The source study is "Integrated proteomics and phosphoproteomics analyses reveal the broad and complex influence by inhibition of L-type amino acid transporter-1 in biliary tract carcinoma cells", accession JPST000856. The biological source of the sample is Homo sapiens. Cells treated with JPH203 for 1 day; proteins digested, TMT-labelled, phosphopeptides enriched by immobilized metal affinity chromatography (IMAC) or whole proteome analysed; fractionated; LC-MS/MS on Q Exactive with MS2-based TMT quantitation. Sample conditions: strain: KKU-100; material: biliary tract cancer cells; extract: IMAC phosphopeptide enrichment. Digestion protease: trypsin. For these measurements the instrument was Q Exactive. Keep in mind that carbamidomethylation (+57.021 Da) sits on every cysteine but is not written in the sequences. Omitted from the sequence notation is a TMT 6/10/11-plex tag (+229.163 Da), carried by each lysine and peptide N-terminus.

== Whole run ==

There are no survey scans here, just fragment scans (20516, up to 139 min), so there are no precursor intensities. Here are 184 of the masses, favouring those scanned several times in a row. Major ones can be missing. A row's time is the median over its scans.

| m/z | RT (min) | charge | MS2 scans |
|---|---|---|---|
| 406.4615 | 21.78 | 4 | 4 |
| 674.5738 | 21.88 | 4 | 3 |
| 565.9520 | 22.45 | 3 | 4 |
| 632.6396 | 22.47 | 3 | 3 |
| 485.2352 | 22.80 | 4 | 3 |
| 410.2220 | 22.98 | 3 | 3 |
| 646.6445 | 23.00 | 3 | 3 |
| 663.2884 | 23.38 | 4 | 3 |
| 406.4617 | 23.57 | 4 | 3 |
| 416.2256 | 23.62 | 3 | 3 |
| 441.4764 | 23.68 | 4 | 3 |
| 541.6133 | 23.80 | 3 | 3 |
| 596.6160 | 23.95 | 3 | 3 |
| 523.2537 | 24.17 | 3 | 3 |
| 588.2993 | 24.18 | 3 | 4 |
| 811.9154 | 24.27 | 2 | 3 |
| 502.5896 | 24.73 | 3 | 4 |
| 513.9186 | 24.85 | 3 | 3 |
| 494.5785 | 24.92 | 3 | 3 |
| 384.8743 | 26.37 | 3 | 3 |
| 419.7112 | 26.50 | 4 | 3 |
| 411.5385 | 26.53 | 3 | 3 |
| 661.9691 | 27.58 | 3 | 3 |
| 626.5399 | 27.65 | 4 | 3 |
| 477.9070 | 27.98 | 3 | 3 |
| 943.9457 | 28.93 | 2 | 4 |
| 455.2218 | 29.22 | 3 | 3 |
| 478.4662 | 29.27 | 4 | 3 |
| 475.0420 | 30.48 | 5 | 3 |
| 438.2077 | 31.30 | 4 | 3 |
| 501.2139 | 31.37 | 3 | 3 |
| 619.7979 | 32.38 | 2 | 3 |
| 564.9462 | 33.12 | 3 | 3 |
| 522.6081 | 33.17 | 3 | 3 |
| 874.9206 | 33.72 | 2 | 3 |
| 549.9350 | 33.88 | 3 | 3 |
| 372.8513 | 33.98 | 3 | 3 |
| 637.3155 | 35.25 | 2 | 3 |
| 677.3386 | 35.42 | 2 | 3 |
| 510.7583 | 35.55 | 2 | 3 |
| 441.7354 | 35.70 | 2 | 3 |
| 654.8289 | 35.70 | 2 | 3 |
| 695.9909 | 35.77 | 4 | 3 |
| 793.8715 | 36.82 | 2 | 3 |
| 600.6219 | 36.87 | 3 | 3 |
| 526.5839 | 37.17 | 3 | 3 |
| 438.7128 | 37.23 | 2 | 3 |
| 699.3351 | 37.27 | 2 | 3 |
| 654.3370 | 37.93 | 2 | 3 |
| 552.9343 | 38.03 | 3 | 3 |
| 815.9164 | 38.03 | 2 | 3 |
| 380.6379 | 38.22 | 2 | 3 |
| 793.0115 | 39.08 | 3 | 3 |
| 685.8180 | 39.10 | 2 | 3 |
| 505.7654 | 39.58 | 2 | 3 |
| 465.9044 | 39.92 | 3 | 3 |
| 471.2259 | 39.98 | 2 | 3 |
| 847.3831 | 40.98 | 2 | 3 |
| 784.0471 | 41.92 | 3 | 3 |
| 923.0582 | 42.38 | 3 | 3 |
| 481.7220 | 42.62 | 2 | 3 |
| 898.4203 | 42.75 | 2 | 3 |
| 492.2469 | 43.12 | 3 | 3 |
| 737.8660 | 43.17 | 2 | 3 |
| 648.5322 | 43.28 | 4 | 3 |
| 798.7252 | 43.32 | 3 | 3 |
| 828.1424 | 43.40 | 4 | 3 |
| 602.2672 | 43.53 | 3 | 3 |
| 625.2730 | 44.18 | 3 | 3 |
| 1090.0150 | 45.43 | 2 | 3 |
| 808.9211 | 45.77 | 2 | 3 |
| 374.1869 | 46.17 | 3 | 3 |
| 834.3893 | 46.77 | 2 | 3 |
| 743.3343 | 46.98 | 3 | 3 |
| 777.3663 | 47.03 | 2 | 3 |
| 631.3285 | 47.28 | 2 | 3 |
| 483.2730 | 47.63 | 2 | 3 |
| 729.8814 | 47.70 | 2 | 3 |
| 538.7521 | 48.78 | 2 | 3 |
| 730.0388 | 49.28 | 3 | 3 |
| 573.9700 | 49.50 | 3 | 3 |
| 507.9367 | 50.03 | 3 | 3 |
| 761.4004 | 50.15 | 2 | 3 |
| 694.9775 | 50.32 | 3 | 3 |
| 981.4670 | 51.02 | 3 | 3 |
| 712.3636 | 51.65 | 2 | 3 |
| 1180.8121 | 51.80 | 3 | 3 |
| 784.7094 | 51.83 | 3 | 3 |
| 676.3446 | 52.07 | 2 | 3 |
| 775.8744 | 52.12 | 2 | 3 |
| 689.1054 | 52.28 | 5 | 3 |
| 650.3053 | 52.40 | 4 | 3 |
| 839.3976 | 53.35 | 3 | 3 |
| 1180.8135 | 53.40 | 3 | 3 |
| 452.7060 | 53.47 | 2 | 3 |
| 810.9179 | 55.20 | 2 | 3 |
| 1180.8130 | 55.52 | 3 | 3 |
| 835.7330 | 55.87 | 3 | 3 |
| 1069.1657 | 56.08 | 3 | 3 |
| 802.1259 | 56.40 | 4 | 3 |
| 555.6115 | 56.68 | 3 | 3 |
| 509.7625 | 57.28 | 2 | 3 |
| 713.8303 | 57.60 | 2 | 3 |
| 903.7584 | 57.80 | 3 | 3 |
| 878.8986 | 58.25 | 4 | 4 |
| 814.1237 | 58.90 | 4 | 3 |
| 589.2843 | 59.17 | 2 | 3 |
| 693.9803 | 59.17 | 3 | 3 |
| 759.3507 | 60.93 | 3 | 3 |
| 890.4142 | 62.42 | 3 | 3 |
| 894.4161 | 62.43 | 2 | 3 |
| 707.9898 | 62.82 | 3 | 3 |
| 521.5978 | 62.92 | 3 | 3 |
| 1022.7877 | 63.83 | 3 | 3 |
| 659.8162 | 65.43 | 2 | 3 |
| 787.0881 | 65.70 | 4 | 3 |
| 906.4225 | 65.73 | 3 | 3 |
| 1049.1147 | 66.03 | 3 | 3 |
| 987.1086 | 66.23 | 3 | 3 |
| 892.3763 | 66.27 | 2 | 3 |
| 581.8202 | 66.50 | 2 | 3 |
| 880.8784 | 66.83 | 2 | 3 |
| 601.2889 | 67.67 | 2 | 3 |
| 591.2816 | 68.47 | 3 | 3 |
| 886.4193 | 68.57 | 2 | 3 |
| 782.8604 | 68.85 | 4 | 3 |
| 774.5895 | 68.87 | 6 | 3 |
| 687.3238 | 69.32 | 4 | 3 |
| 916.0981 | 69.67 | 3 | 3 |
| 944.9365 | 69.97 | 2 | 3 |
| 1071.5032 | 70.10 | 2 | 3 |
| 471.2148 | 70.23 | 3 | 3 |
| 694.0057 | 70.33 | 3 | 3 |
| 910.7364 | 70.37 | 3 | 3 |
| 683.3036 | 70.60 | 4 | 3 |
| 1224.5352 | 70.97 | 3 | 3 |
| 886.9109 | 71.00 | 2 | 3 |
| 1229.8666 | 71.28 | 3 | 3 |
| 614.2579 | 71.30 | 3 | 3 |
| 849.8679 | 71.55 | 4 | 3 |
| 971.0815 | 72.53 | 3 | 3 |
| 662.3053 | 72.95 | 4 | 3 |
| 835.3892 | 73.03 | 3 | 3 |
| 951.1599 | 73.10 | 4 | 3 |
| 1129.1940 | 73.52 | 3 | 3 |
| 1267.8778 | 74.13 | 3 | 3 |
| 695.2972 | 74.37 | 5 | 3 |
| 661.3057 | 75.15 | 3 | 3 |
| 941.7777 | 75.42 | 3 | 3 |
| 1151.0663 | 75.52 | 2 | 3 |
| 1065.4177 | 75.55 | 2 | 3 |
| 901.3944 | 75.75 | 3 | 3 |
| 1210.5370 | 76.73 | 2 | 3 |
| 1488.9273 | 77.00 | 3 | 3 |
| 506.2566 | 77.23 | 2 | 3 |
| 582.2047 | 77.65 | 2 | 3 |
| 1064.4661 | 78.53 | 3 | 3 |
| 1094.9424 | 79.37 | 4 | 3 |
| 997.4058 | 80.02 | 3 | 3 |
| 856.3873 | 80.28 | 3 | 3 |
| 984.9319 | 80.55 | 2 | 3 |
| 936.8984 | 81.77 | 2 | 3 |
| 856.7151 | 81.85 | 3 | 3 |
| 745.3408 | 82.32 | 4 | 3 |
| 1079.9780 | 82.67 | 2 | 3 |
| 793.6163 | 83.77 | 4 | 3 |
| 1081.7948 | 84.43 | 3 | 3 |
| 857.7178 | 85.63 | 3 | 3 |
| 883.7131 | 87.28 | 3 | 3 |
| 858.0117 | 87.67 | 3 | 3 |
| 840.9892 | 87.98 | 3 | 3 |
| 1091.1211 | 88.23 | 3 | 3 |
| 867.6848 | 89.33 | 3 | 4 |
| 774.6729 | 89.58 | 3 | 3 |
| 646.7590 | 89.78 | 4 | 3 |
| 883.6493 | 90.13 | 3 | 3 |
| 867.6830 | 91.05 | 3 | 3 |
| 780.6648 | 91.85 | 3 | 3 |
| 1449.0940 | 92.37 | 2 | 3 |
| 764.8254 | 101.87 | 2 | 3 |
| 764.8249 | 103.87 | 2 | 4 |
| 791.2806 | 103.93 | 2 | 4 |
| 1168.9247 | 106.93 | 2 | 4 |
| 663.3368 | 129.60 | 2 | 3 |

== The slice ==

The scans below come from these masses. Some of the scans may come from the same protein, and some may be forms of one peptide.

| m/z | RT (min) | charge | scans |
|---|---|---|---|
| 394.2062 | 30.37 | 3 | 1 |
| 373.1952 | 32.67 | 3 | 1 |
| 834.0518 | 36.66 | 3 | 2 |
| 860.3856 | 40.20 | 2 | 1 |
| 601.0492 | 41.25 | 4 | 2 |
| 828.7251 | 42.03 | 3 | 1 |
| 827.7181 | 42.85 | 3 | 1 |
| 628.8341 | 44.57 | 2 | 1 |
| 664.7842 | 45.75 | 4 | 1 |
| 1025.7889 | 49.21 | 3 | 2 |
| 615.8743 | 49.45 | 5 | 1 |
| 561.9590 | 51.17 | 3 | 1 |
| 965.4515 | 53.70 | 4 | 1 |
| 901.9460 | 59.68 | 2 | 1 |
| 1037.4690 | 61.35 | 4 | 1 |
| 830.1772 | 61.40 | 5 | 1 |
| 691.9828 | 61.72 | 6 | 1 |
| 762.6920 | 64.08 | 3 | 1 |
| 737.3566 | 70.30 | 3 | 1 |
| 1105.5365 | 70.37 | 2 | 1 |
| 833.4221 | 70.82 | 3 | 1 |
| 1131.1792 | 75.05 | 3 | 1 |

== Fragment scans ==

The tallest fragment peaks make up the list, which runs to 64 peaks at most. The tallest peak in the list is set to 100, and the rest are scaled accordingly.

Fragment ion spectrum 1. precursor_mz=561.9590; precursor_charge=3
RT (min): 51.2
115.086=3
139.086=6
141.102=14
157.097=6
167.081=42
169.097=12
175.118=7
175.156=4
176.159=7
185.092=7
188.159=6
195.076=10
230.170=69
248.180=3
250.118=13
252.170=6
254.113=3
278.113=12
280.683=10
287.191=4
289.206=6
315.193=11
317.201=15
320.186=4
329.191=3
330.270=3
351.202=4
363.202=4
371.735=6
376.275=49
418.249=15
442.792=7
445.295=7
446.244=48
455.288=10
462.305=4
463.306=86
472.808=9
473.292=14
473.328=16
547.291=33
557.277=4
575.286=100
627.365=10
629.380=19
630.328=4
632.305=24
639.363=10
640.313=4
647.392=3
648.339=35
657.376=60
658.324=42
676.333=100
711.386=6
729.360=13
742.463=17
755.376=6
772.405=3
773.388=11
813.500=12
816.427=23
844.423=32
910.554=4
Best candidate: SEETPAIS(ph)PSK, probability 0.99
From: Isoform 2 of Deoxyuridine 5'-triphosphate nucleotidohydrolase, mitochondrial (DUT, P33316-2)
Annotated peaks: 141.102 = int(PA-CO) | 157.097 = int(PS-CO) | 167.081 = int(PS-H2O) | 169.097 = int(PA) | 185.092 = int(PS) | 230.170 = whole tag | 280.683 = y3++ | 289.206 = a1 | 315.193 = y4-H3PO4++ | 317.201 = b1 | 371.735 = y5-H3PO4++ | 376.275 = y1 | 418.249 = a2 | 445.295 = y2-H2O | 446.244 = b2 | 463.306 = y2 | 547.291 = a3 | 557.277 = b3-H2O | 575.286 = b3 | 629.380 = y4-H3PO4 | 648.339 = a4 | 658.324 = b4-H2O | 676.333 = b4 | 742.463 = y5-H3PO4 | 755.376 = b5-H2O | 773.388 = b5 | 813.500 = y6-H3PO4 | 816.427 = a6 | 844.423 = b6 | 910.554 = y7-H3PO4

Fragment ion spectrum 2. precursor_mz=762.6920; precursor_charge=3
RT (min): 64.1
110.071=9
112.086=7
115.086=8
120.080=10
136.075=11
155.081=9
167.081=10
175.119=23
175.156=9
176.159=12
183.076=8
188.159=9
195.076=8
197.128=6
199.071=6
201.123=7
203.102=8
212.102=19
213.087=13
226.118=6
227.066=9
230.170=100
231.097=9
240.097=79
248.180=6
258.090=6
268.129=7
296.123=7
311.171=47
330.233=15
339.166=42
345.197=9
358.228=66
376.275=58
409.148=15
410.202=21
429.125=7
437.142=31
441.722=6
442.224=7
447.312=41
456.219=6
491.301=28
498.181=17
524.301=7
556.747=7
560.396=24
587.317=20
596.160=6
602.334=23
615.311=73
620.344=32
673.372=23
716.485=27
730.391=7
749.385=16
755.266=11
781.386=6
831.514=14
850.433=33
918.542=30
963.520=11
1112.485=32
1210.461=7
Best candidate: QPCPS(ph)ESDIITEEDK, probability 0.70; else QPCPSES(ph)DIITEEDK, probability 0.25
Positional isomers that this scan does not fully resolve.
From: PC4 and SFRS1-interacting protein (PSIP1, O75475)
Annotated peaks (first sequence): 230.170 = whole tag | 330.233 = a1 | 358.228 = b1 | 376.275 = y1 | 491.301 = y2 | 587.317 = a3 | 596.160 = int(PS(ph)ESD) | 602.334 = y3-H2O | 615.311 = b3 | 620.344 = y3 | 749.385 = y4 | 781.386 = b5-H3PO4 | 850.433 = y5 | 963.520 = y6 | 1112.485 = b8-H3PO4 | 1210.461 = b8

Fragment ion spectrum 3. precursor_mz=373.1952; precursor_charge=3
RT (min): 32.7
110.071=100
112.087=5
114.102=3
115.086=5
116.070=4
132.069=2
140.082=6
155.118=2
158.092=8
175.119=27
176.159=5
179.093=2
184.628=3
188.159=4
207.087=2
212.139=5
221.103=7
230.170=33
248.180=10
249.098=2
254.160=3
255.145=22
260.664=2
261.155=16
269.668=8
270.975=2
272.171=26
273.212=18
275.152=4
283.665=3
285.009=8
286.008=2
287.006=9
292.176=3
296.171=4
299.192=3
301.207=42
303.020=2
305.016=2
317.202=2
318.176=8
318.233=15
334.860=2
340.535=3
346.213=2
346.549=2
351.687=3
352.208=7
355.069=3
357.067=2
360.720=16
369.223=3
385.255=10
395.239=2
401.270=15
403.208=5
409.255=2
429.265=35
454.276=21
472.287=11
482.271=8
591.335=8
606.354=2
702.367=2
Best candidate: AQHS(ph)LPR, probability 0.99
From: Dual specificity testis-specific protein kinase 1 (TESK1, Q15569)
Annotated peaks: 110.071 = imm. H | 112.087 = imm. R-NH3 | 158.092 = y1-NH3 | 175.119 = y1 | 230.170 = whole tag | 254.160 = y2-H2O | 255.145 = y2-NH3 | 272.171 = y2 | 273.212 = a1 | 275.152 = b3-NH3++ | 283.665 = b3++ | 296.171 = y5-H3PO4++ | 301.207 = b1 | 318.176 = b4-H3PO4++ | 340.535 = p-H3PO4+++ | 385.255 = y3 | 401.270 = a2 | 429.265 = b2 | 454.276 = y4-H3PO4 | 591.335 = y5-H3PO4

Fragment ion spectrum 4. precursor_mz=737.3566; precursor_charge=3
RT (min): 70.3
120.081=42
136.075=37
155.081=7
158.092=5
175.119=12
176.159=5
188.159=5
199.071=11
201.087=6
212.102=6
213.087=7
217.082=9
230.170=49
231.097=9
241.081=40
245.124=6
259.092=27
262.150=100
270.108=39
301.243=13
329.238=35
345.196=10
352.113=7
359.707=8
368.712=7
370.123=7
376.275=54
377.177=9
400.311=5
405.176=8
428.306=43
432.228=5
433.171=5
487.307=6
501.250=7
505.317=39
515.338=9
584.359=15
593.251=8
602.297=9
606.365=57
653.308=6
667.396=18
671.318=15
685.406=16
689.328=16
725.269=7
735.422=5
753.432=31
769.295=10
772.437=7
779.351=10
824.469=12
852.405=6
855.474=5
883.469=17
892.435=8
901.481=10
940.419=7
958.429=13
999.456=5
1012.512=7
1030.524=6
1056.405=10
Best candidate: VVSS(ph)TSEEEEAFTEK, probability 0.80; else VVSST(ph)SEEEEAFTEK, probability 0.10; else VVSSTS(ph)EEEEAFTEK, probability 0.05
Positional isomers that this scan does not fully resolve.
From: Oxidation resistance protein 1 (OXR1, Q8N573)
Annotated peaks (first sequence): 120.081 = imm. F | 199.071 = int(SE-H2O) | 201.087 = int(EA) | 213.087 = int(TE-H2O) | 217.082 = int(SE) | 230.170 = whole tag | 231.097 = int(TE) | 241.081 = int(EE-H2O) | 259.092 = int(EE) | 301.243 = a1 | 329.238 = b1 | 376.275 = y1 | 400.311 = a2 | 428.306 = b2 | 487.307 = y2-H2O | 505.317 = y2 | 515.338 = b3 | 584.359 = b4-H3PO4 | 606.365 = y3 | 685.406 = b5-H3PO4 | 735.422 = y4-H2O | 753.432 = y4 | 772.437 = b6-H3PO4 | 824.469 = y5 | 852.405 = b6-H2O | 901.481 = b7-H3PO4 | 999.456 = b7 | 1030.524 = b8-H3PO4

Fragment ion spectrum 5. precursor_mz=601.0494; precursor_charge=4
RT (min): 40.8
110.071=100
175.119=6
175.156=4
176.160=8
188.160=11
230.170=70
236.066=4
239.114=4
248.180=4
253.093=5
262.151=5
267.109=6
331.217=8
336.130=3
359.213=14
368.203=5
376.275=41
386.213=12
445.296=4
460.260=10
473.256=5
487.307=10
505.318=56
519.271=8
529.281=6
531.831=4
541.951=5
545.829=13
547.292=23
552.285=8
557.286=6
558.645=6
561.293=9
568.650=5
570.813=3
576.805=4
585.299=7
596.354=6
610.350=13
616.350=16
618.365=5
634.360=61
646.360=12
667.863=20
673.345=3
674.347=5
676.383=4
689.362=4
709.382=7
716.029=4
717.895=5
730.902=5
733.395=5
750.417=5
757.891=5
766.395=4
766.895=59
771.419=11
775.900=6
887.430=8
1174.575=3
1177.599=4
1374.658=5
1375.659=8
Best candidate: ETSVSKEDT(ph)DHEEK, probability 0.99
From: PC4 and SFRS1-interacting protein (PSIP1, O75475)
Annotated peaks: 110.071 = imm. H | 230.170 = whole tag | 239.114 = int(HE-CO) | 253.093 = int(DH) | 267.109 = int(HE) | 331.217 = a1 | 359.213 = b1 | 376.275 = y1 | 386.213 = y4++ | 445.296 = int(SK) | 460.260 = b2 | 487.307 = y2-H2O | 505.318 = y2 | 529.281 = b3-H2O | 545.829 = b6++ | 547.292 = b3 | 610.350 = b7++ | 616.350 = y3-H2O | 618.365 = a4 | 634.360 = y3 | 646.360 = b4 | 667.863 = b8++ | 689.362 = int(SKED) | 709.382 = b9-H3PO4++ | 733.395 = b5 | 766.895 = b10-H3PO4++ | 771.419 = y4

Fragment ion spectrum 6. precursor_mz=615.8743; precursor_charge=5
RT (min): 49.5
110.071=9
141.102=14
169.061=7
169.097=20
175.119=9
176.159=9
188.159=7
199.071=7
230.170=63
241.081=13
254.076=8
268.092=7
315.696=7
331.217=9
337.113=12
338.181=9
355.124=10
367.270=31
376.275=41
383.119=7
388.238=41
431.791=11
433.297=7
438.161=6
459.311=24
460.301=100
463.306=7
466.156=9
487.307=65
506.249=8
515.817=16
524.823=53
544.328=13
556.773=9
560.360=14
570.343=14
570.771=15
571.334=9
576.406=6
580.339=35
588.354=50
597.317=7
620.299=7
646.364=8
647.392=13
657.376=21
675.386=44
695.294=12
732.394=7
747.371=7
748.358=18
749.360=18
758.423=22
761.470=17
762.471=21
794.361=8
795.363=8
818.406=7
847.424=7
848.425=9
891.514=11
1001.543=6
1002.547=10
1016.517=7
Best candidate: TGVTSTS(ph)DS(ph)EEEGDDQEGEKK, probability 0.60; else TGVTST(ph)SDS(ph)EEEGDDQEGEKK, probability 0.20; else TGVTST(ph)S(ph)DSEEEGDDQEGEKK, probability 0.15
Positional isomers that this scan does not fully resolve.
From: PC4 and SFRS1-interacting protein (PSIP1, O75475)
Annotated peaks (first sequence): 230.170 = whole tag | 331.217 = b1 | 367.270 = y2++ | 376.275 = y1 | 388.238 = b2 | 431.791 = y3++ | 459.311 = a3 | 460.301 = y4++ | 487.307 = b3 | 515.817 = y5-H2O++ | 524.823 = y5++ | 544.328 = int(GEK) | 560.360 = a4 | 570.343 = b4-H2O | 580.339 = y6-NH3++ | 588.354 = b4 | 646.364 = y7++ | 647.392 = a5 | 657.376 = b5-H2O | 675.386 = b5 | 732.394 = y9++ | 758.423 = b6-H2O

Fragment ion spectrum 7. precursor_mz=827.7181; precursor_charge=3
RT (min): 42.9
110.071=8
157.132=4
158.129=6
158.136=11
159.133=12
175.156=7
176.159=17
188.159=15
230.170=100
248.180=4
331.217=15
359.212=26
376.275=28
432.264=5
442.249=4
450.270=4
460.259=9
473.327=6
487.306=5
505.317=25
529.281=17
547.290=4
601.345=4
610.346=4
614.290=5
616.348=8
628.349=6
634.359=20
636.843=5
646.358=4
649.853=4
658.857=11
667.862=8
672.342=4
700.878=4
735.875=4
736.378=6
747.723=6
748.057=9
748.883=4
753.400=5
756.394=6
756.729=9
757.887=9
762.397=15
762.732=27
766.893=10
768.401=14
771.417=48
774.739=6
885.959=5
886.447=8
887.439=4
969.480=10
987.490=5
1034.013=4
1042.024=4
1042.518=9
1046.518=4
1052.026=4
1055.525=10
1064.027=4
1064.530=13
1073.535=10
Relative to scan 5, this peptide measures about 79.96 Da heavier. Shared peaks include that scan's b1, b2, b3, b4, y1, y2, y3 and y4.
Best candidate: ETSVS(ph)KEDT(ph)DHEEK, probability 0.98
From: PC4 and SFRS1-interacting protein (PSIP1, O75475)
Annotated peaks: 110.071 = imm. H | 230.170 = whole tag | 331.217 = a1 | 359.212 = b1 | 376.275 = y1 | 432.264 = a2 | 442.249 = b2-H2O | 460.259 = b2 | 487.306 = y2-H2O | 505.317 = y2 | 529.281 = b3-H2O | 547.290 = b3 | 601.345 = b7-H3PO4++ | 616.348 = y3-H2O | 628.349 = b4-H2O | 634.359 = y3 | 646.358 = b4 | 658.857 = b8-H3PO4++ | 753.400 = y4-H2O | 771.417 = y4 | 886.447 = y5 | 969.480 = y6-H3PO4

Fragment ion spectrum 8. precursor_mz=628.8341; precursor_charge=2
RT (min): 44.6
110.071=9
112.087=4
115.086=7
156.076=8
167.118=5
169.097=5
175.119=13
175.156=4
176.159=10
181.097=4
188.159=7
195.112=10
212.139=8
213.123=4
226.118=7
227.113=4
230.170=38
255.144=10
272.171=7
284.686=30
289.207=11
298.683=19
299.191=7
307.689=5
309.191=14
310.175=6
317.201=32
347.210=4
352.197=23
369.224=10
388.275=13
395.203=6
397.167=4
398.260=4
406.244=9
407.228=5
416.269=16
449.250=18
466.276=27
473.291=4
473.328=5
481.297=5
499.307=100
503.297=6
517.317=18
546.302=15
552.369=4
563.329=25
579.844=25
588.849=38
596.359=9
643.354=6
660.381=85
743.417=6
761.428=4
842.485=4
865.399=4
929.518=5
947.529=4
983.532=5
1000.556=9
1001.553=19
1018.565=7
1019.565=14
Best candidate: SVT(ph)PPPPPR, probability 0.98
From: Serine/threonine-protein kinase LATS1 (LATS1, O95835)
Annotated peaks: 112.087 = imm. R-NH3 | 167.118 = int(PP-CO) | 175.119 = y1 | 195.112 = int(PP) | 230.170 = whole tag | 255.144 = y2-NH3 | 272.171 = y2 | 289.207 = a1 | 317.201 = b1 | 352.197 = y3-NH3 | 369.224 = y3 | 388.275 = a2 | 398.260 = b2-H2O | 416.269 = b2 | 449.250 = y4-NH3 | 466.276 = y4 | 499.307 = b3-H3PO4 | 546.302 = y5-NH3 | 563.329 = y5 | 579.844 = p-H3PO4++ | 596.359 = b4-H3PO4 | 643.354 = y6-NH3 | 660.381 = y6 | 743.417 = y7-H3PO4 | 842.485 = y8-H3PO4

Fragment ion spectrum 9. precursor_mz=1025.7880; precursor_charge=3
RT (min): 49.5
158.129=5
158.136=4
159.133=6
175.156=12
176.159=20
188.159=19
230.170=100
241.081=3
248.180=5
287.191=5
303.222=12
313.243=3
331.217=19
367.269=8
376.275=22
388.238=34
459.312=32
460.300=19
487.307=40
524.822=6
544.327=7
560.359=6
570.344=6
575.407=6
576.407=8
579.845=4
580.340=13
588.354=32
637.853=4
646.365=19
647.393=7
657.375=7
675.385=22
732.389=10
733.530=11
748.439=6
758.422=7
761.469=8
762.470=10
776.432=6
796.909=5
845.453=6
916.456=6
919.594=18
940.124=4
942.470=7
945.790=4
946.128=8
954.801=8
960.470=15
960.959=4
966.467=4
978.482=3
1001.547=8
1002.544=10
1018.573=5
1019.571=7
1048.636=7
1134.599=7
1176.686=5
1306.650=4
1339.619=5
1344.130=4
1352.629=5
Best candidate: TGVTSTS(ph)DS(ph)EEEGDDQEGEKK, probability 0.95
From: PC4 and SFRS1-interacting protein (PSIP1, O75475)
Annotated peaks: 230.170 = whole tag | 303.222 = a1 | 331.217 = b1 | 367.269 = y2++ | 376.275 = y1 | 388.238 = b2 | 459.312 = a3 | 460.300 = y4++ | 487.307 = b3 | 524.822 = y5++ | 544.327 = int(GEK) | 560.359 = a4 | 570.344 = b4-H2O | 579.845 = y6-H2O++ | 580.340 = y6-NH3++ | 588.354 = b4 | 637.853 = y7-NH3++ | 646.365 = y7++ | 647.393 = a5 | 657.375 = b5-H2O | 675.385 = b5 | 732.389 = y9++ | 733.530 = y2 | 748.439 = a6 | 758.422 = b6-H2O | 776.432 = b6 | 796.909 = y10++ | 845.453 = b7-H3PO4 | 919.594 = y4 | 1048.636 = y5 | 1176.686 = y6

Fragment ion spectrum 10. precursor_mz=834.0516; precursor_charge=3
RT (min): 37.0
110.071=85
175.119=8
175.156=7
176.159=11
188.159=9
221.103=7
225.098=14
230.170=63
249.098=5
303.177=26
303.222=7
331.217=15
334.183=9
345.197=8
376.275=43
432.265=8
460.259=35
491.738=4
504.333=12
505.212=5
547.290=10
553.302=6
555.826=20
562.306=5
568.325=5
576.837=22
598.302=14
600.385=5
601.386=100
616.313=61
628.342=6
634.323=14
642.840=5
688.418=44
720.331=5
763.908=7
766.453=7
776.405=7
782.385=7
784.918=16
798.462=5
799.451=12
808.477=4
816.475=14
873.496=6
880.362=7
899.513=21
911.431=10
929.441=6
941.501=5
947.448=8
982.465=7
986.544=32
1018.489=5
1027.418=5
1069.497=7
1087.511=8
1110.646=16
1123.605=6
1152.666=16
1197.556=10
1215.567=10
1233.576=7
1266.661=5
Best candidate: TESSPSEASQHS(ph)M(ox)QSPQK, probability 0.80; else TESSPSEAS(ph)QHSM(ox)QSPQK, probability 0.15
Positional isomers that this scan does not fully resolve.
From: Sex comb on midleg-like protein 2 (SCML2, Q9UQR0)
Annotated peaks (first sequence): 110.071 = imm. H | 230.170 = whole tag | 303.222 = a1 | 331.217 = b1 | 376.275 = y1 | 432.265 = a2 | 460.259 = b2 | 504.333 = y2 | 547.290 = b3 | 601.386 = y3 | 616.313 = b4-H2O | 634.323 = b4 | 688.418 = y4 | 720.331 = b12-H3PO4++ | 798.462 = y5-H2O | 799.451 = y5-NH3 | 816.475 = y5 | 899.513 = y6-CH4SO | 929.441 = b7-H2O | 947.448 = b7 | 1018.489 = b8 | 1087.511 = b9-H2O | 1215.567 = b10-H2O | 1233.576 = b10

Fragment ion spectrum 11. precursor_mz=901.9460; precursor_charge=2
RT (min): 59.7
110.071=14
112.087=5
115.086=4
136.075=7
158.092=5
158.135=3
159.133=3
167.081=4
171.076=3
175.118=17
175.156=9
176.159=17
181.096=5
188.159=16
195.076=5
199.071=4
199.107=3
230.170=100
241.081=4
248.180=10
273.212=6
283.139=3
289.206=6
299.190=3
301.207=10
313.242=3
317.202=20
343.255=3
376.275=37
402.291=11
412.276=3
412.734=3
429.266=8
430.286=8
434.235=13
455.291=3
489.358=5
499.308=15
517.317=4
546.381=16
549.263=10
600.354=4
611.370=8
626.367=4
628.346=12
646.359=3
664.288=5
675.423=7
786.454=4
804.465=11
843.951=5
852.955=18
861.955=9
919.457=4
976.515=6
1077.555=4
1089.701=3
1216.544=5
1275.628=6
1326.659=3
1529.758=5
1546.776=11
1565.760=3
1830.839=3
Best candidate: SISET(ph)GDEEGLK, probability 0.70; else SIS(ph)ETGDEEGLK, probability 0.30
Positional isomers that this scan does not fully resolve.
From: Bromodomain and PHD finger-containing protein 3 (BRPF3, Q9ULD4)
Annotated peaks (first sequence): 230.170 = whole tag | 289.206 = a1 | 317.202 = b1 | 376.275 = y1 | 402.291 = a2 | 412.276 = b2-H2O | 430.286 = b2 | 489.358 = y2 | 499.308 = b3-H2O | 517.317 = b3 | 546.381 = y3 | 628.346 = b4-H2O | 646.359 = b4 | 675.423 = y4 | 786.454 = y5-H2O | 804.465 = y5 | 852.955 = p-H3PO4++ | 976.515 = y7 | 1216.544 = b10-H3PO4 | 1275.628 = y10-H3PO4

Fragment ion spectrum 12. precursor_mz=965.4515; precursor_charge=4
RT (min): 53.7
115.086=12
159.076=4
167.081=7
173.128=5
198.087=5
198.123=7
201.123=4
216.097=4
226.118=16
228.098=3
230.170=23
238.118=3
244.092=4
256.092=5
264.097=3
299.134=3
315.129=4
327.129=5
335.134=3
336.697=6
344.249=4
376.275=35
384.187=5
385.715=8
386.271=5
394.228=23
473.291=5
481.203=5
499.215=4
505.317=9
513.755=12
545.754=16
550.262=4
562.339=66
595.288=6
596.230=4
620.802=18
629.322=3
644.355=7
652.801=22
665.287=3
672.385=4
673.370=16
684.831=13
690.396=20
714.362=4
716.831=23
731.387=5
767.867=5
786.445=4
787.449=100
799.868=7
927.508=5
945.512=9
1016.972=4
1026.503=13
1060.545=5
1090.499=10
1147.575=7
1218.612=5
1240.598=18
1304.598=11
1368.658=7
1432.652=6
Best candidate: DIIDTPMDFGTVRETLDAGNYDS(ph)PLEFCK selected as M+1, probability 0.25; else DIIDTPMDFGTVRETLDAGN(deam)YDS(ph)PLEFCK, probability 0.10; else MTERCSLWSALSAAACCFYRGSFVQFS(ph)K, probability 0.05; else another sequence or form, probability 0.60
From: Bromodomain and WD repeat-containing protein 1 (BRWD1, Q9NSI6), if the peptide is right
Annotated peaks (first sequence): 595.288 = y7++ | 652.801 = y8++ | 787.449 = b5 | 1304.598 = y8

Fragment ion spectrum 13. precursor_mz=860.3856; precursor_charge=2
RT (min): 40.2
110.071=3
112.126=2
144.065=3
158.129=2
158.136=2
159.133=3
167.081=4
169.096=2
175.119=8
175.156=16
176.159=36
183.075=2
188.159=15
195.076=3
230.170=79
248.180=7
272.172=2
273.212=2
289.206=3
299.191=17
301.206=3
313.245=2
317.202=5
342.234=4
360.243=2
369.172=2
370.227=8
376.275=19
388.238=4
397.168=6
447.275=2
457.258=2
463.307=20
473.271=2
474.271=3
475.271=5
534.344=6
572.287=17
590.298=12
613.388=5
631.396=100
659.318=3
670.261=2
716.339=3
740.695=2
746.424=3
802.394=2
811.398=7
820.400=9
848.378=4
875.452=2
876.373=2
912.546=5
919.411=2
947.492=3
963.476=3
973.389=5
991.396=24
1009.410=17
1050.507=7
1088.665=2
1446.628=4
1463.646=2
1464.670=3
Best candidate: SASDS(ph)GCDPASK, probability 0.40; else SAS(ph)DSGCDPASK, probability 0.35; else S(ph)ASDSGCDPASK, probability 0.25
Positional isomers that this scan does not fully resolve.
From: Lysine-specific demethylase 3B (KDM3B, Q7LBC6)
Annotated peaks (first sequence): 169.096 = int(PA) | 230.170 = whole tag | 289.206 = a1 | 317.202 = b1 | 360.243 = a2 | 370.227 = b2-H2O | 376.275 = y1 | 388.238 = b2 | 447.275 = a3 | 457.258 = b3-H2O | 463.307 = y2 | 475.271 = b3 | 534.344 = y3 | 572.287 = b4-H2O | 590.298 = b4 | 613.388 = y4-H2O | 631.396 = y4 | 659.318 = b5-H3PO4 | 716.339 = b6-H3PO4 | 746.424 = y5 | 811.398 = p-H3PO4++ | 876.373 = b7-H3PO4 | 963.476 = y7 | 991.396 = b8-H3PO4

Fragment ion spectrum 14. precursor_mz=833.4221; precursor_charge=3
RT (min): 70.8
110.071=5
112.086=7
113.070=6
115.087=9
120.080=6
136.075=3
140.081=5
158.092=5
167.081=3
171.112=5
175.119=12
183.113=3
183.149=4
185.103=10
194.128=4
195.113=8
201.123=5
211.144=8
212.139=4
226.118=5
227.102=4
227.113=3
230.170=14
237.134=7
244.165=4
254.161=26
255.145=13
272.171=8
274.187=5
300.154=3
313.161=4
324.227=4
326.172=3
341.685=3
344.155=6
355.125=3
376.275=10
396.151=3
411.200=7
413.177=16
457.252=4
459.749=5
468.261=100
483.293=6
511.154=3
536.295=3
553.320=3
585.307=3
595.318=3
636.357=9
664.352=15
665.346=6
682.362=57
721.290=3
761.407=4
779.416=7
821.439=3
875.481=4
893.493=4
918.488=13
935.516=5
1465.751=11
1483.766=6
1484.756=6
Best candidate: EGVLTREDRPGGHIVAET(ph)PR, probability 0.15; else LVS(ph)GVLGSALTSGGPSLSAMGNGR selected as M+1, probability 0.15; else LVS(ph)GVLGSALTSGGPSLSAMGN(deam)GR, probability 0.15; else LVSGVLGSALTSGGPSLS(ph)AMGNGR selected as M+1, probability 0.10; else another sequence or form, probability 0.45
Annotated peaks (first sequence): 110.071 = imm. H | 112.086 = imm. R-NH3 | 158.092 = y1-NH3 | 175.119 = y1 | 230.170 = whole tag | 254.161 = y2-H2O | 255.145 = y2-NH3 | 272.171 = y2 | 636.357 = y12-H3PO4++

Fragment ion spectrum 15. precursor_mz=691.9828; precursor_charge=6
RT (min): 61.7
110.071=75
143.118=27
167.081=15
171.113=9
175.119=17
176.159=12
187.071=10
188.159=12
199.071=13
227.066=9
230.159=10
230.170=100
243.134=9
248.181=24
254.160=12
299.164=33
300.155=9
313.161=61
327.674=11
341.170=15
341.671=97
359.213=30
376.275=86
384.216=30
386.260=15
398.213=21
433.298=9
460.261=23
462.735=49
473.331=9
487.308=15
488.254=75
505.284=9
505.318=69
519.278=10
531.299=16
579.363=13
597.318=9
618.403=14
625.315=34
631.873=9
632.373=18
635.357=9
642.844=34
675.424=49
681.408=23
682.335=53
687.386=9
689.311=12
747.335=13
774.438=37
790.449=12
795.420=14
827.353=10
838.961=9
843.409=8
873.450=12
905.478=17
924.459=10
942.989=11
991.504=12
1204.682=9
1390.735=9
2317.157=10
Best candidate: EEHGIELS(ph)S(ph)PRHS(ph)DNPSEEGEVKDDGLEK, probability 0.40; else EEHGIELS(ph)S(ph)PRHSDNPS(ph)EEGEVKDDGLEK, probability 0.20; else EEHGIELSS(ph)PRHS(ph)DNPS(ph)EEGEVKDDGLEK, probability 0.20; else EEHGIELS(ph)SPRHS(ph)DNPS(ph)EEGEVKDDGLEK, probability 0.05
Positional isomers that this scan does not fully resolve.
From: Chromodomain-helicase-DNA-binding protein 2 (CHD2, O14647)
Annotated peaks (first sequence): 110.071 = imm. H | 143.118 = int(GI-CO) | 171.113 = int(GI) | 187.071 = int(EG) | 230.170 = whole tag | 243.134 = int(IE) | 254.160 = int(PR) | 300.155 = int(GIE) | 313.161 = b3++ | 341.671 = b4++ | 359.213 = b1 | 376.275 = y1 | 398.213 = b5++ | 460.261 = a2 | 462.735 = b6++ | 487.308 = y2-H2O | 488.254 = b2 | 505.318 = y2 | 519.278 = b7++ | 597.318 = a3 | 618.403 = y3 | 625.315 = b3 | 631.873 = y7++ | 675.424 = y4 | 681.408 = y8++ | 682.335 = b4 | 687.386 = int(VKDD) | 774.438 = y10++ | 790.449 = y5 | 795.420 = b5 | 838.961 = y11++ | 905.478 = y6 | 924.459 = b6

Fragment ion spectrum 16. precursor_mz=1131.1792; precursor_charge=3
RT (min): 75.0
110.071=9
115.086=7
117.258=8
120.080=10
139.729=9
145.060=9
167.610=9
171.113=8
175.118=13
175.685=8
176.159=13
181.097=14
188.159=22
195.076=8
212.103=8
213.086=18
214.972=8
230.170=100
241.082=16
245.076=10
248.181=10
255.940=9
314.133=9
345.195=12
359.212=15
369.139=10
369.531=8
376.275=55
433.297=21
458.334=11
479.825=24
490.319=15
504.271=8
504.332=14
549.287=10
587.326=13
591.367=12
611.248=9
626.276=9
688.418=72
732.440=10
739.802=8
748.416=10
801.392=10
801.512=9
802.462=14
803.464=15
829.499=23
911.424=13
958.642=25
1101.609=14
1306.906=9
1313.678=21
Best candidate: EEGS(ph)LS(ph)DTEADAVSGQLPDPTTNPSAGK, probability 0.30; else EEGS(ph)LSDT(ph)EADAVSGQLPDPTTNPSAGK, probability 0.15; else EEGSLS(ph)DT(ph)EADAVSGQLPDPTTNPSAGK, probability 0.15; else EEGSLS(ph)DTEADAVS(ph)GQLPDPTTNPSAGK, probability 0.15; else another sequence or form, probability 0.25
Positional isomers that this scan does not fully resolve.
From: Leucine-rich repeat-containing protein 47 (LRRC47, Q8N1G4), if the peptide is right
Annotated peaks (first sequence): 230.170 = whole tag | 314.133 = int(DPT) | 359.212 = b1 | 376.275 = y1 | 433.297 = y2 | 504.332 = y3 | 591.367 = y4 | 626.276 = int(PDPTTN) | 688.418 = y5 | 802.462 = y6 | 1101.609 = y9 | 1313.678 = y11

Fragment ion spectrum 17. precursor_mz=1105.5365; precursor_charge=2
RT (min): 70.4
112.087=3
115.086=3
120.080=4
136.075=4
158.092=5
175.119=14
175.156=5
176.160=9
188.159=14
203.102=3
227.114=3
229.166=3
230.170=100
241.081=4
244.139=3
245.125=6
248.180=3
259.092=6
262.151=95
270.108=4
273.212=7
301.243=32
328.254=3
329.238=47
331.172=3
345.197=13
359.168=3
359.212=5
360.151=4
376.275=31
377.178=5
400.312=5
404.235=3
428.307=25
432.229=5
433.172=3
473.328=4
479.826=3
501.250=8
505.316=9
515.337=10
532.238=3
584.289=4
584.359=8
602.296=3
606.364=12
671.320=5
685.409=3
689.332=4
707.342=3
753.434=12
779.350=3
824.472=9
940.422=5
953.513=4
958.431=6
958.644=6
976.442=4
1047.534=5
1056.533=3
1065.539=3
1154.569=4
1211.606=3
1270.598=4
Best candidate: VVSS(ph)TSEEEEAFTEK, probability 0.55; else VVSST(ph)SEEEEAFTEK, probability 0.20; else VVSSTS(ph)EEEEAFTEK, probability 0.15
Positional isomers that this scan does not fully resolve.
From: Oxidation resistance protein 1 (OXR1, Q8N573)
Annotated peaks (first sequence): 120.080 = imm. F | 230.170 = whole tag | 301.243 = a1 | 329.238 = b1 | 376.275 = y1 | 400.312 = a2 | 428.307 = b2 | 505.316 = y2 | 515.337 = b3 | 584.359 = b4-H3PO4 | 606.364 = y3 | 685.409 = b5-H3PO4 | 753.434 = y4 | 824.472 = y5 | 953.513 = y6 | 1056.533 = p-H3PO4++ | 1065.539 = y7-NH3 | 1211.606 = y8

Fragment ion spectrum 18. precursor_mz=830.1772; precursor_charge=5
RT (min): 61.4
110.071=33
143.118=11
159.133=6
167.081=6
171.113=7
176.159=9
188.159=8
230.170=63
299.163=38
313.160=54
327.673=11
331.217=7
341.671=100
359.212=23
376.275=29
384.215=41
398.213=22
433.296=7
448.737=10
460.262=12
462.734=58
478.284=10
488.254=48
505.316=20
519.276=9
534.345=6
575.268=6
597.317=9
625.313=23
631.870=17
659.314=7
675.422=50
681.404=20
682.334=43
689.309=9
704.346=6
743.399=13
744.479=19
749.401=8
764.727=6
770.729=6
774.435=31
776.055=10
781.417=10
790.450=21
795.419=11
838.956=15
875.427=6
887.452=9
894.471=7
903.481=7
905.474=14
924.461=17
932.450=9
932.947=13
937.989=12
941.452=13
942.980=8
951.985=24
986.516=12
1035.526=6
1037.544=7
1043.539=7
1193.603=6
Best candidate: EEHGIELSS(ph)PRHS(ph)DNPS(ph)EEGEVKDDGLEK, probability 0.45; else EEHGIELS(ph)S(ph)PRHSDNPS(ph)EEGEVKDDGLEK, probability 0.10; else EEHGIELS(ph)SPRHS(ph)DNPS(ph)EEGEVKDDGLEK, probability 0.05; else another sequence or form, probability 0.40
Positional isomers that this scan does not fully resolve.
From: Chromodomain-helicase-DNA-binding protein 2 (CHD2, O14647), if the peptide is right
Annotated peaks (first sequence): 110.071 = imm. H | 143.118 = int(GI-CO) | 171.113 = int(GI) | 230.170 = whole tag | 313.160 = b3++ | 331.217 = a1 | 341.671 = b4++ | 359.212 = b1 | 376.275 = y1 | 398.213 = b5++ | 460.262 = a2 | 462.734 = b6++ | 488.254 = b2 | 505.316 = y2 | 519.276 = b7++ | 597.317 = a3 | 625.313 = b3 | 631.870 = y7++ | 675.422 = y4 | 681.404 = y8++ | 682.334 = b4 | 774.435 = y10++ | 790.450 = y5 | 795.419 = b5 | 838.956 = y11++ | 894.471 = y12-H2O++ | 903.481 = y12++ | 905.474 = y6 | 924.461 = b6 | 937.989 = y13-H3PO4++ | 986.516 = y14-H3PO4++ | 1037.544 = b7 | 1043.539 = y15-H3PO4++ | 1193.603 = b9-H3PO4

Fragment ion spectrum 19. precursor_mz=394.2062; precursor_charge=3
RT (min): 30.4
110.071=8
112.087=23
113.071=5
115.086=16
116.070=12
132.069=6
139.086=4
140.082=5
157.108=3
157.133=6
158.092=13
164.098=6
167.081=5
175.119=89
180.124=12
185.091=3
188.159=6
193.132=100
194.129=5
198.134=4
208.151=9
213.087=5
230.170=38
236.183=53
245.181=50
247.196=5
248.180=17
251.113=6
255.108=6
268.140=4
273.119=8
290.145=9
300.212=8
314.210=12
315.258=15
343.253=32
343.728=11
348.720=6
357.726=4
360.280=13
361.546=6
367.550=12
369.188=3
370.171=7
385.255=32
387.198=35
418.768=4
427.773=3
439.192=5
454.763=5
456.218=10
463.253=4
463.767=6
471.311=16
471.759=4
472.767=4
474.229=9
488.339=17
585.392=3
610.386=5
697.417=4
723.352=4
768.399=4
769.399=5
Best candidate: LQRS(ph)PDR, probability 0.99
From: Bromodomain and PHD finger-containing protein 3 (BRPF3, Q9ULD4)
Annotated peaks: 112.087 = imm. R-NH3 | 157.108 = y1-H2O | 158.092 = y1-NH3 | 175.119 = y1 | 230.170 = whole tag | 273.119 = y2-NH3 | 290.145 = y2 | 314.210 = b3++ | 315.258 = a1 | 343.253 = b1 | 348.720 = b4-H3PO4++ | 361.546 = p-H3PO4+++ | 369.188 = y3-H2O | 370.171 = y3-NH3 | 387.198 = y3 | 454.763 = b6-H3PO4++ | 456.218 = y4-H3PO4 | 471.311 = b2 | 610.386 = b3-NH3

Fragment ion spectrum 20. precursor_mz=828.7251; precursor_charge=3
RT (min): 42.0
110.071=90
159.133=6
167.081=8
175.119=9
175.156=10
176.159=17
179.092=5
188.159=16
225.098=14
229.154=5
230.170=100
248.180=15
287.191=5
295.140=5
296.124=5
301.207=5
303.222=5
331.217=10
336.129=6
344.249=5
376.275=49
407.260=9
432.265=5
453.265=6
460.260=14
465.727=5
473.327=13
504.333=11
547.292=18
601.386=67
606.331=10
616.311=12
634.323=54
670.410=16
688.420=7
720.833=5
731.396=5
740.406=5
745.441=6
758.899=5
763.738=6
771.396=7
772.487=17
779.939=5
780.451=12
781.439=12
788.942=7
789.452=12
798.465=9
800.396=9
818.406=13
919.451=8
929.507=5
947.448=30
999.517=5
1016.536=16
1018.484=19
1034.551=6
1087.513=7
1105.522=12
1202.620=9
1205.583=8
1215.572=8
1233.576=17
Best candidate: TESSPSEASQHSMQS(ph)PQK, probability 0.90
From: Sex comb on midleg-like protein 2 (SCML2, Q9UQR0)
Annotated peaks: 110.071 = imm. H | 225.098 = int(HS) | 230.170 = whole tag | 303.222 = a1 | 331.217 = b1 | 376.275 = y1 | 432.265 = a2 | 460.260 = b2 | 504.333 = y2 | 547.292 = b3 | 601.386 = y3 | 606.331 = a4 | 616.311 = b4-H2O | 634.323 = b4 | 670.410 = y4-H3PO4 | 798.465 = y5-H3PO4 | 800.396 = b6-H2O | 818.406 = b6 | 919.451 = a7 | 929.507 = y6-H3PO4 | 947.448 = b7 | 1016.536 = y7-H3PO4 | 1018.484 = b8 | 1087.513 = b9-H2O | 1105.522 = b9 | 1205.583 = a10 | 1215.572 = b10-H2O | 1233.576 = b10

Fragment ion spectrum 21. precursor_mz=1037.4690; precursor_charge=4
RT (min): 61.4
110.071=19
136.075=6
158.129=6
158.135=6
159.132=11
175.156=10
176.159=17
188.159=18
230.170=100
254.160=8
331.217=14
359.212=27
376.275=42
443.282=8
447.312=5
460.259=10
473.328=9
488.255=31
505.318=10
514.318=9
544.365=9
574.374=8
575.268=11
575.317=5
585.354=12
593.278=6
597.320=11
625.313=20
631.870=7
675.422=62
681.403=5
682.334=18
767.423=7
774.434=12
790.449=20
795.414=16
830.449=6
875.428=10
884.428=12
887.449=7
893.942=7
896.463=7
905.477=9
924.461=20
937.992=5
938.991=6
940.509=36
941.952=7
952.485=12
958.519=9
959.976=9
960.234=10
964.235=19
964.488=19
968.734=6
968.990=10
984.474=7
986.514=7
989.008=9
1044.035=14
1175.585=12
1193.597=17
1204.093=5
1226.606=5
Best candidate: EEHGIELSS(ph)PRHS(ph)DNPS(ph)EEGEVKDDGLEK, probability 0.75; else EEHGIELS(ph)SPRHS(ph)DNPS(ph)EEGEVKDDGLEK, probability 0.10; else EEHGIELS(ph)S(ph)PRHSDNPS(ph)EEGEVKDDGLEK, probability 0.05
Positional isomers that this scan does not fully resolve.
From: Chromodomain-helicase-DNA-binding protein 2 (CHD2, O14647)
Annotated peaks (first sequence): 110.071 = imm. H | 230.170 = whole tag | 254.160 = int(PR) | 331.217 = a1 | 359.212 = b1 | 376.275 = y1 | 460.259 = a2 | 488.255 = b2 | 505.318 = y2 | 597.320 = a3 | 625.313 = b3 | 631.870 = y7++ | 675.422 = y4 | 681.403 = y8++ | 682.334 = b4 | 767.423 = a5 | 774.434 = y10++ | 790.449 = y5 | 795.414 = b5 | 830.449 = y11-NH3++ | 896.463 = a6 | 905.477 = y6 | 924.461 = b6 | 937.992 = y13-H3PO4++ | 986.514 = y14-H3PO4++ | 1193.597 = b9-H3PO4

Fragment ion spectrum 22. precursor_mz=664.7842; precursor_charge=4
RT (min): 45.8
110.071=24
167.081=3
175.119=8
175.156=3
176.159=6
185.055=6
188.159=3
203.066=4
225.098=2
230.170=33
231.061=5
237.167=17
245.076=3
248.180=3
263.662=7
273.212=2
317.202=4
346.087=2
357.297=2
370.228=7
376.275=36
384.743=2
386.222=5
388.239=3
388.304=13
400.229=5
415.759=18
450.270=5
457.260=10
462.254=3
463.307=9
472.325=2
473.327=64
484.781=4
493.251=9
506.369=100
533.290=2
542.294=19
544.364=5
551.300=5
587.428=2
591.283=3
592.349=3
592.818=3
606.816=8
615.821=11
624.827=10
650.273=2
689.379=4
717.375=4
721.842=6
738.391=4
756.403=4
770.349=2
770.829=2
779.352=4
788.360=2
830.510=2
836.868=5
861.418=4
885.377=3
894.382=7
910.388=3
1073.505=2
Best candidate: KQDS(ph)S(ph)DEDDDDDEAPK, probability 0.99
From: Chromodomain-helicase-DNA-binding protein 2 (CHD2, O14647)
Annotated peaks: 230.170 = whole tag | 237.167 = y2++ | 346.087 = int(DDD) | 376.275 = y1 | 415.759 = b3++ | 450.270 = b4-H3PO4++ | 473.327 = y2 | 544.364 = y3 | 587.428 = b1 | 591.283 = b6-H3PO4++ | 770.829 = b9-H3PO4++ | 830.510 = b3

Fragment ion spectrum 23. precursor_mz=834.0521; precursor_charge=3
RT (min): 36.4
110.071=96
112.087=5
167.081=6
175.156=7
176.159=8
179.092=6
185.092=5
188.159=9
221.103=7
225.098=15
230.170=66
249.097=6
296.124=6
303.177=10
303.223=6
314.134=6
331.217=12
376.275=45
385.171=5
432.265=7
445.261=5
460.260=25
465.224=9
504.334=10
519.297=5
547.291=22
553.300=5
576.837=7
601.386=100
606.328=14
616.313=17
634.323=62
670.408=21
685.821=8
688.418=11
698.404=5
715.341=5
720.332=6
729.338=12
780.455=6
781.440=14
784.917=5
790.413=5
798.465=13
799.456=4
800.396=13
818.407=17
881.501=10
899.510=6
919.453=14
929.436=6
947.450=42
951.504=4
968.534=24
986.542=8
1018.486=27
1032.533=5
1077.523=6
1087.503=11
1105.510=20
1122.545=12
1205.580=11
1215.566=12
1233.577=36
Compared with scan 20, this peptide measures about 15.98 Da heavier. The peaks in common include that scan's b6, b7, b8, b9, b10, y1, y2 and y3.
Best candidate: TESSPSEASQHSM(ox)QS(ph)PQK, probability 0.70; else TESSPSEASQHS(ph)M(ox)QSPQK, probability 0.30
Positional isomers that this scan does not fully resolve.
From: Sex comb on midleg-like protein 2 (SCML2, Q9UQR0)
Annotated peaks (first sequence): 110.071 = imm. H | 167.081 = int(SP-H2O) | 185.092 = int(SP) | 225.098 = int(HS) | 230.170 = whole tag | 296.124 = int(PSE-H2O) | 303.223 = a1 | 314.134 = int(PSE) | 331.217 = b1 | 376.275 = y1 | 385.171 = int(PSEA) | 432.265 = a2 | 460.260 = b2 | 504.334 = y2 | 519.297 = a3 | 547.291 = b3 | 601.386 = y3 | 606.328 = a4 | 616.313 = b4-H2O | 634.323 = b4 | 670.408 = y4-H3PO4 | 685.821 = b11++ | 720.332 = b12-H2O++ | 729.338 = b12++ | 790.413 = a6 | 798.465 = y5-H3PO4 | 800.396 = b6-H2O | 818.407 = b6 | 919.453 = a7 | 929.436 = b7-H2O | 947.450 = b7 | 1018.486 = b8 | 1032.533 = y7-H3PO4 | 1077.523 = a9 | 1087.503 = b9-H2O | 1105.510 = b9 | 1205.580 = a10 | 1215.566 = b10-H2O | 1233.577 = b10

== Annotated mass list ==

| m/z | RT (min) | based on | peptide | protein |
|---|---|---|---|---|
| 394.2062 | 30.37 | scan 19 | LQRS(ph)PDR | BRPF3 |
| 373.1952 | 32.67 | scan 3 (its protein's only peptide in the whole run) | AQHS(ph)LPR | TESK1 (rests on one peptide) |
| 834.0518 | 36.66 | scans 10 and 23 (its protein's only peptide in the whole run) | TESSPSEASQHS(ph)M(ox)QSPQK (site uncertain) | SCML2 (rests on one peptide) |
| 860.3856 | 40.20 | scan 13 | SASDS(ph)GCDPASK (site uncertain) | KDM3B |
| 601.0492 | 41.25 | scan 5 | ETSVSKEDT(ph)DHEEK | PSIP1 |
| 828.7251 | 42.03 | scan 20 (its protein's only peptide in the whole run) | TESSPSEASQHSMQS(ph)PQK | SCML2 (rests on one peptide) |
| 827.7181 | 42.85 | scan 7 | ETSVS(ph)KEDT(ph)DHEEK | PSIP1 |
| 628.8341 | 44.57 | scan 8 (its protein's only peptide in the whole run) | SVT(ph)PPPPPR | LATS1 (rests on one peptide) |
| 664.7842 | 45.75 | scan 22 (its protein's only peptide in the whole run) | KQDS(ph)S(ph)DEDDDDDEAPK | CHD2 (rests on one peptide) |
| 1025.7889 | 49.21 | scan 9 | TGVTSTS(ph)DS(ph)EEEGDDQEGEKK | PSIP1 |
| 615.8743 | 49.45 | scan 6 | TGVTSTS(ph)DS(ph)EEEGDDQEGEKK (site uncertain) | PSIP1 |
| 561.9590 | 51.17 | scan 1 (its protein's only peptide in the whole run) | SEETPAIS(ph)PSK | DUT (rests on one peptide) |
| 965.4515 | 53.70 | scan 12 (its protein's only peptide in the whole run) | DIIDTPMDFGTVRETLDAGNYDS(ph)PLEFCK selected as M+1 (only a guess) | BRWD1, if the peptide is right (rests on one peptide) |
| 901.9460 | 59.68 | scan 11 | SISET(ph)GDEEGLK (site uncertain) | BRPF3 |
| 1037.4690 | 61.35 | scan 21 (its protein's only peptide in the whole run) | EEHGIELSS(ph)PRHS(ph)DNPS(ph)EEGEVKDDGLEK (site uncertain) | CHD2 (rests on one peptide) |
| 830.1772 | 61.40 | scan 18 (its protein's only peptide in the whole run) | EEHGIELSS(ph)PRHS(ph)DNPS(ph)EEGEVKDDGLEK (only a guess) | CHD2, if the peptide is right (rests on one peptide) |
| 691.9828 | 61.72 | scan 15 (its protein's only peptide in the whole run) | EEHGIELS(ph)S(ph)PRHS(ph)DNPSEEGEVKDDGLEK (site uncertain) | CHD2 (rests on one peptide) |
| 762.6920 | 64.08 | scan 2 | QPCPS(ph)ESDIITEEDK (site uncertain) | PSIP1 |
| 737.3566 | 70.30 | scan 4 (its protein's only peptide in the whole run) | VVSS(ph)TSEEEEAFTEK (site uncertain) | OXR1 (rests on one peptide) |
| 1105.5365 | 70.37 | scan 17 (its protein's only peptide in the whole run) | VVSS(ph)TSEEEEAFTEK (site uncertain) | OXR1 (rests on one peptide) |
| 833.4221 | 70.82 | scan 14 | EGVLTREDRPGGHIVAET(ph)PR (only a guess) | - |
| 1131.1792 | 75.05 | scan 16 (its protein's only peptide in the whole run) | EEGS(ph)LS(ph)DTEADAVSGQLPDPTTNPSAGK (only a guess) | LRRC47, if the peptide is right (rests on one peptide) |

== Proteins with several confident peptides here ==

- Scans 2, 5, 6, 7 and 9: 3 peptides of PC4 and SFRS1-interacting protein (PSIP1, O75475). These scans cover residues 114-127, 202-216 and 267-287 of its 530 residues.
- Scans 11 and 19: 2 peptides of Bromodomain and PHD finger-containing protein 3 (BRPF3, Q9ULD4). These scans cover residues 403-414 and 940-946 of its 1205 residues.
- Scans 15, 21 and 22: 2 peptides of Chromodomain-helicase-DNA-binding protein 2 (CHD2, O14647). These scans cover residues 204-219 and 1357-1385 of its 1828 residues. Scan 18 may belong here too.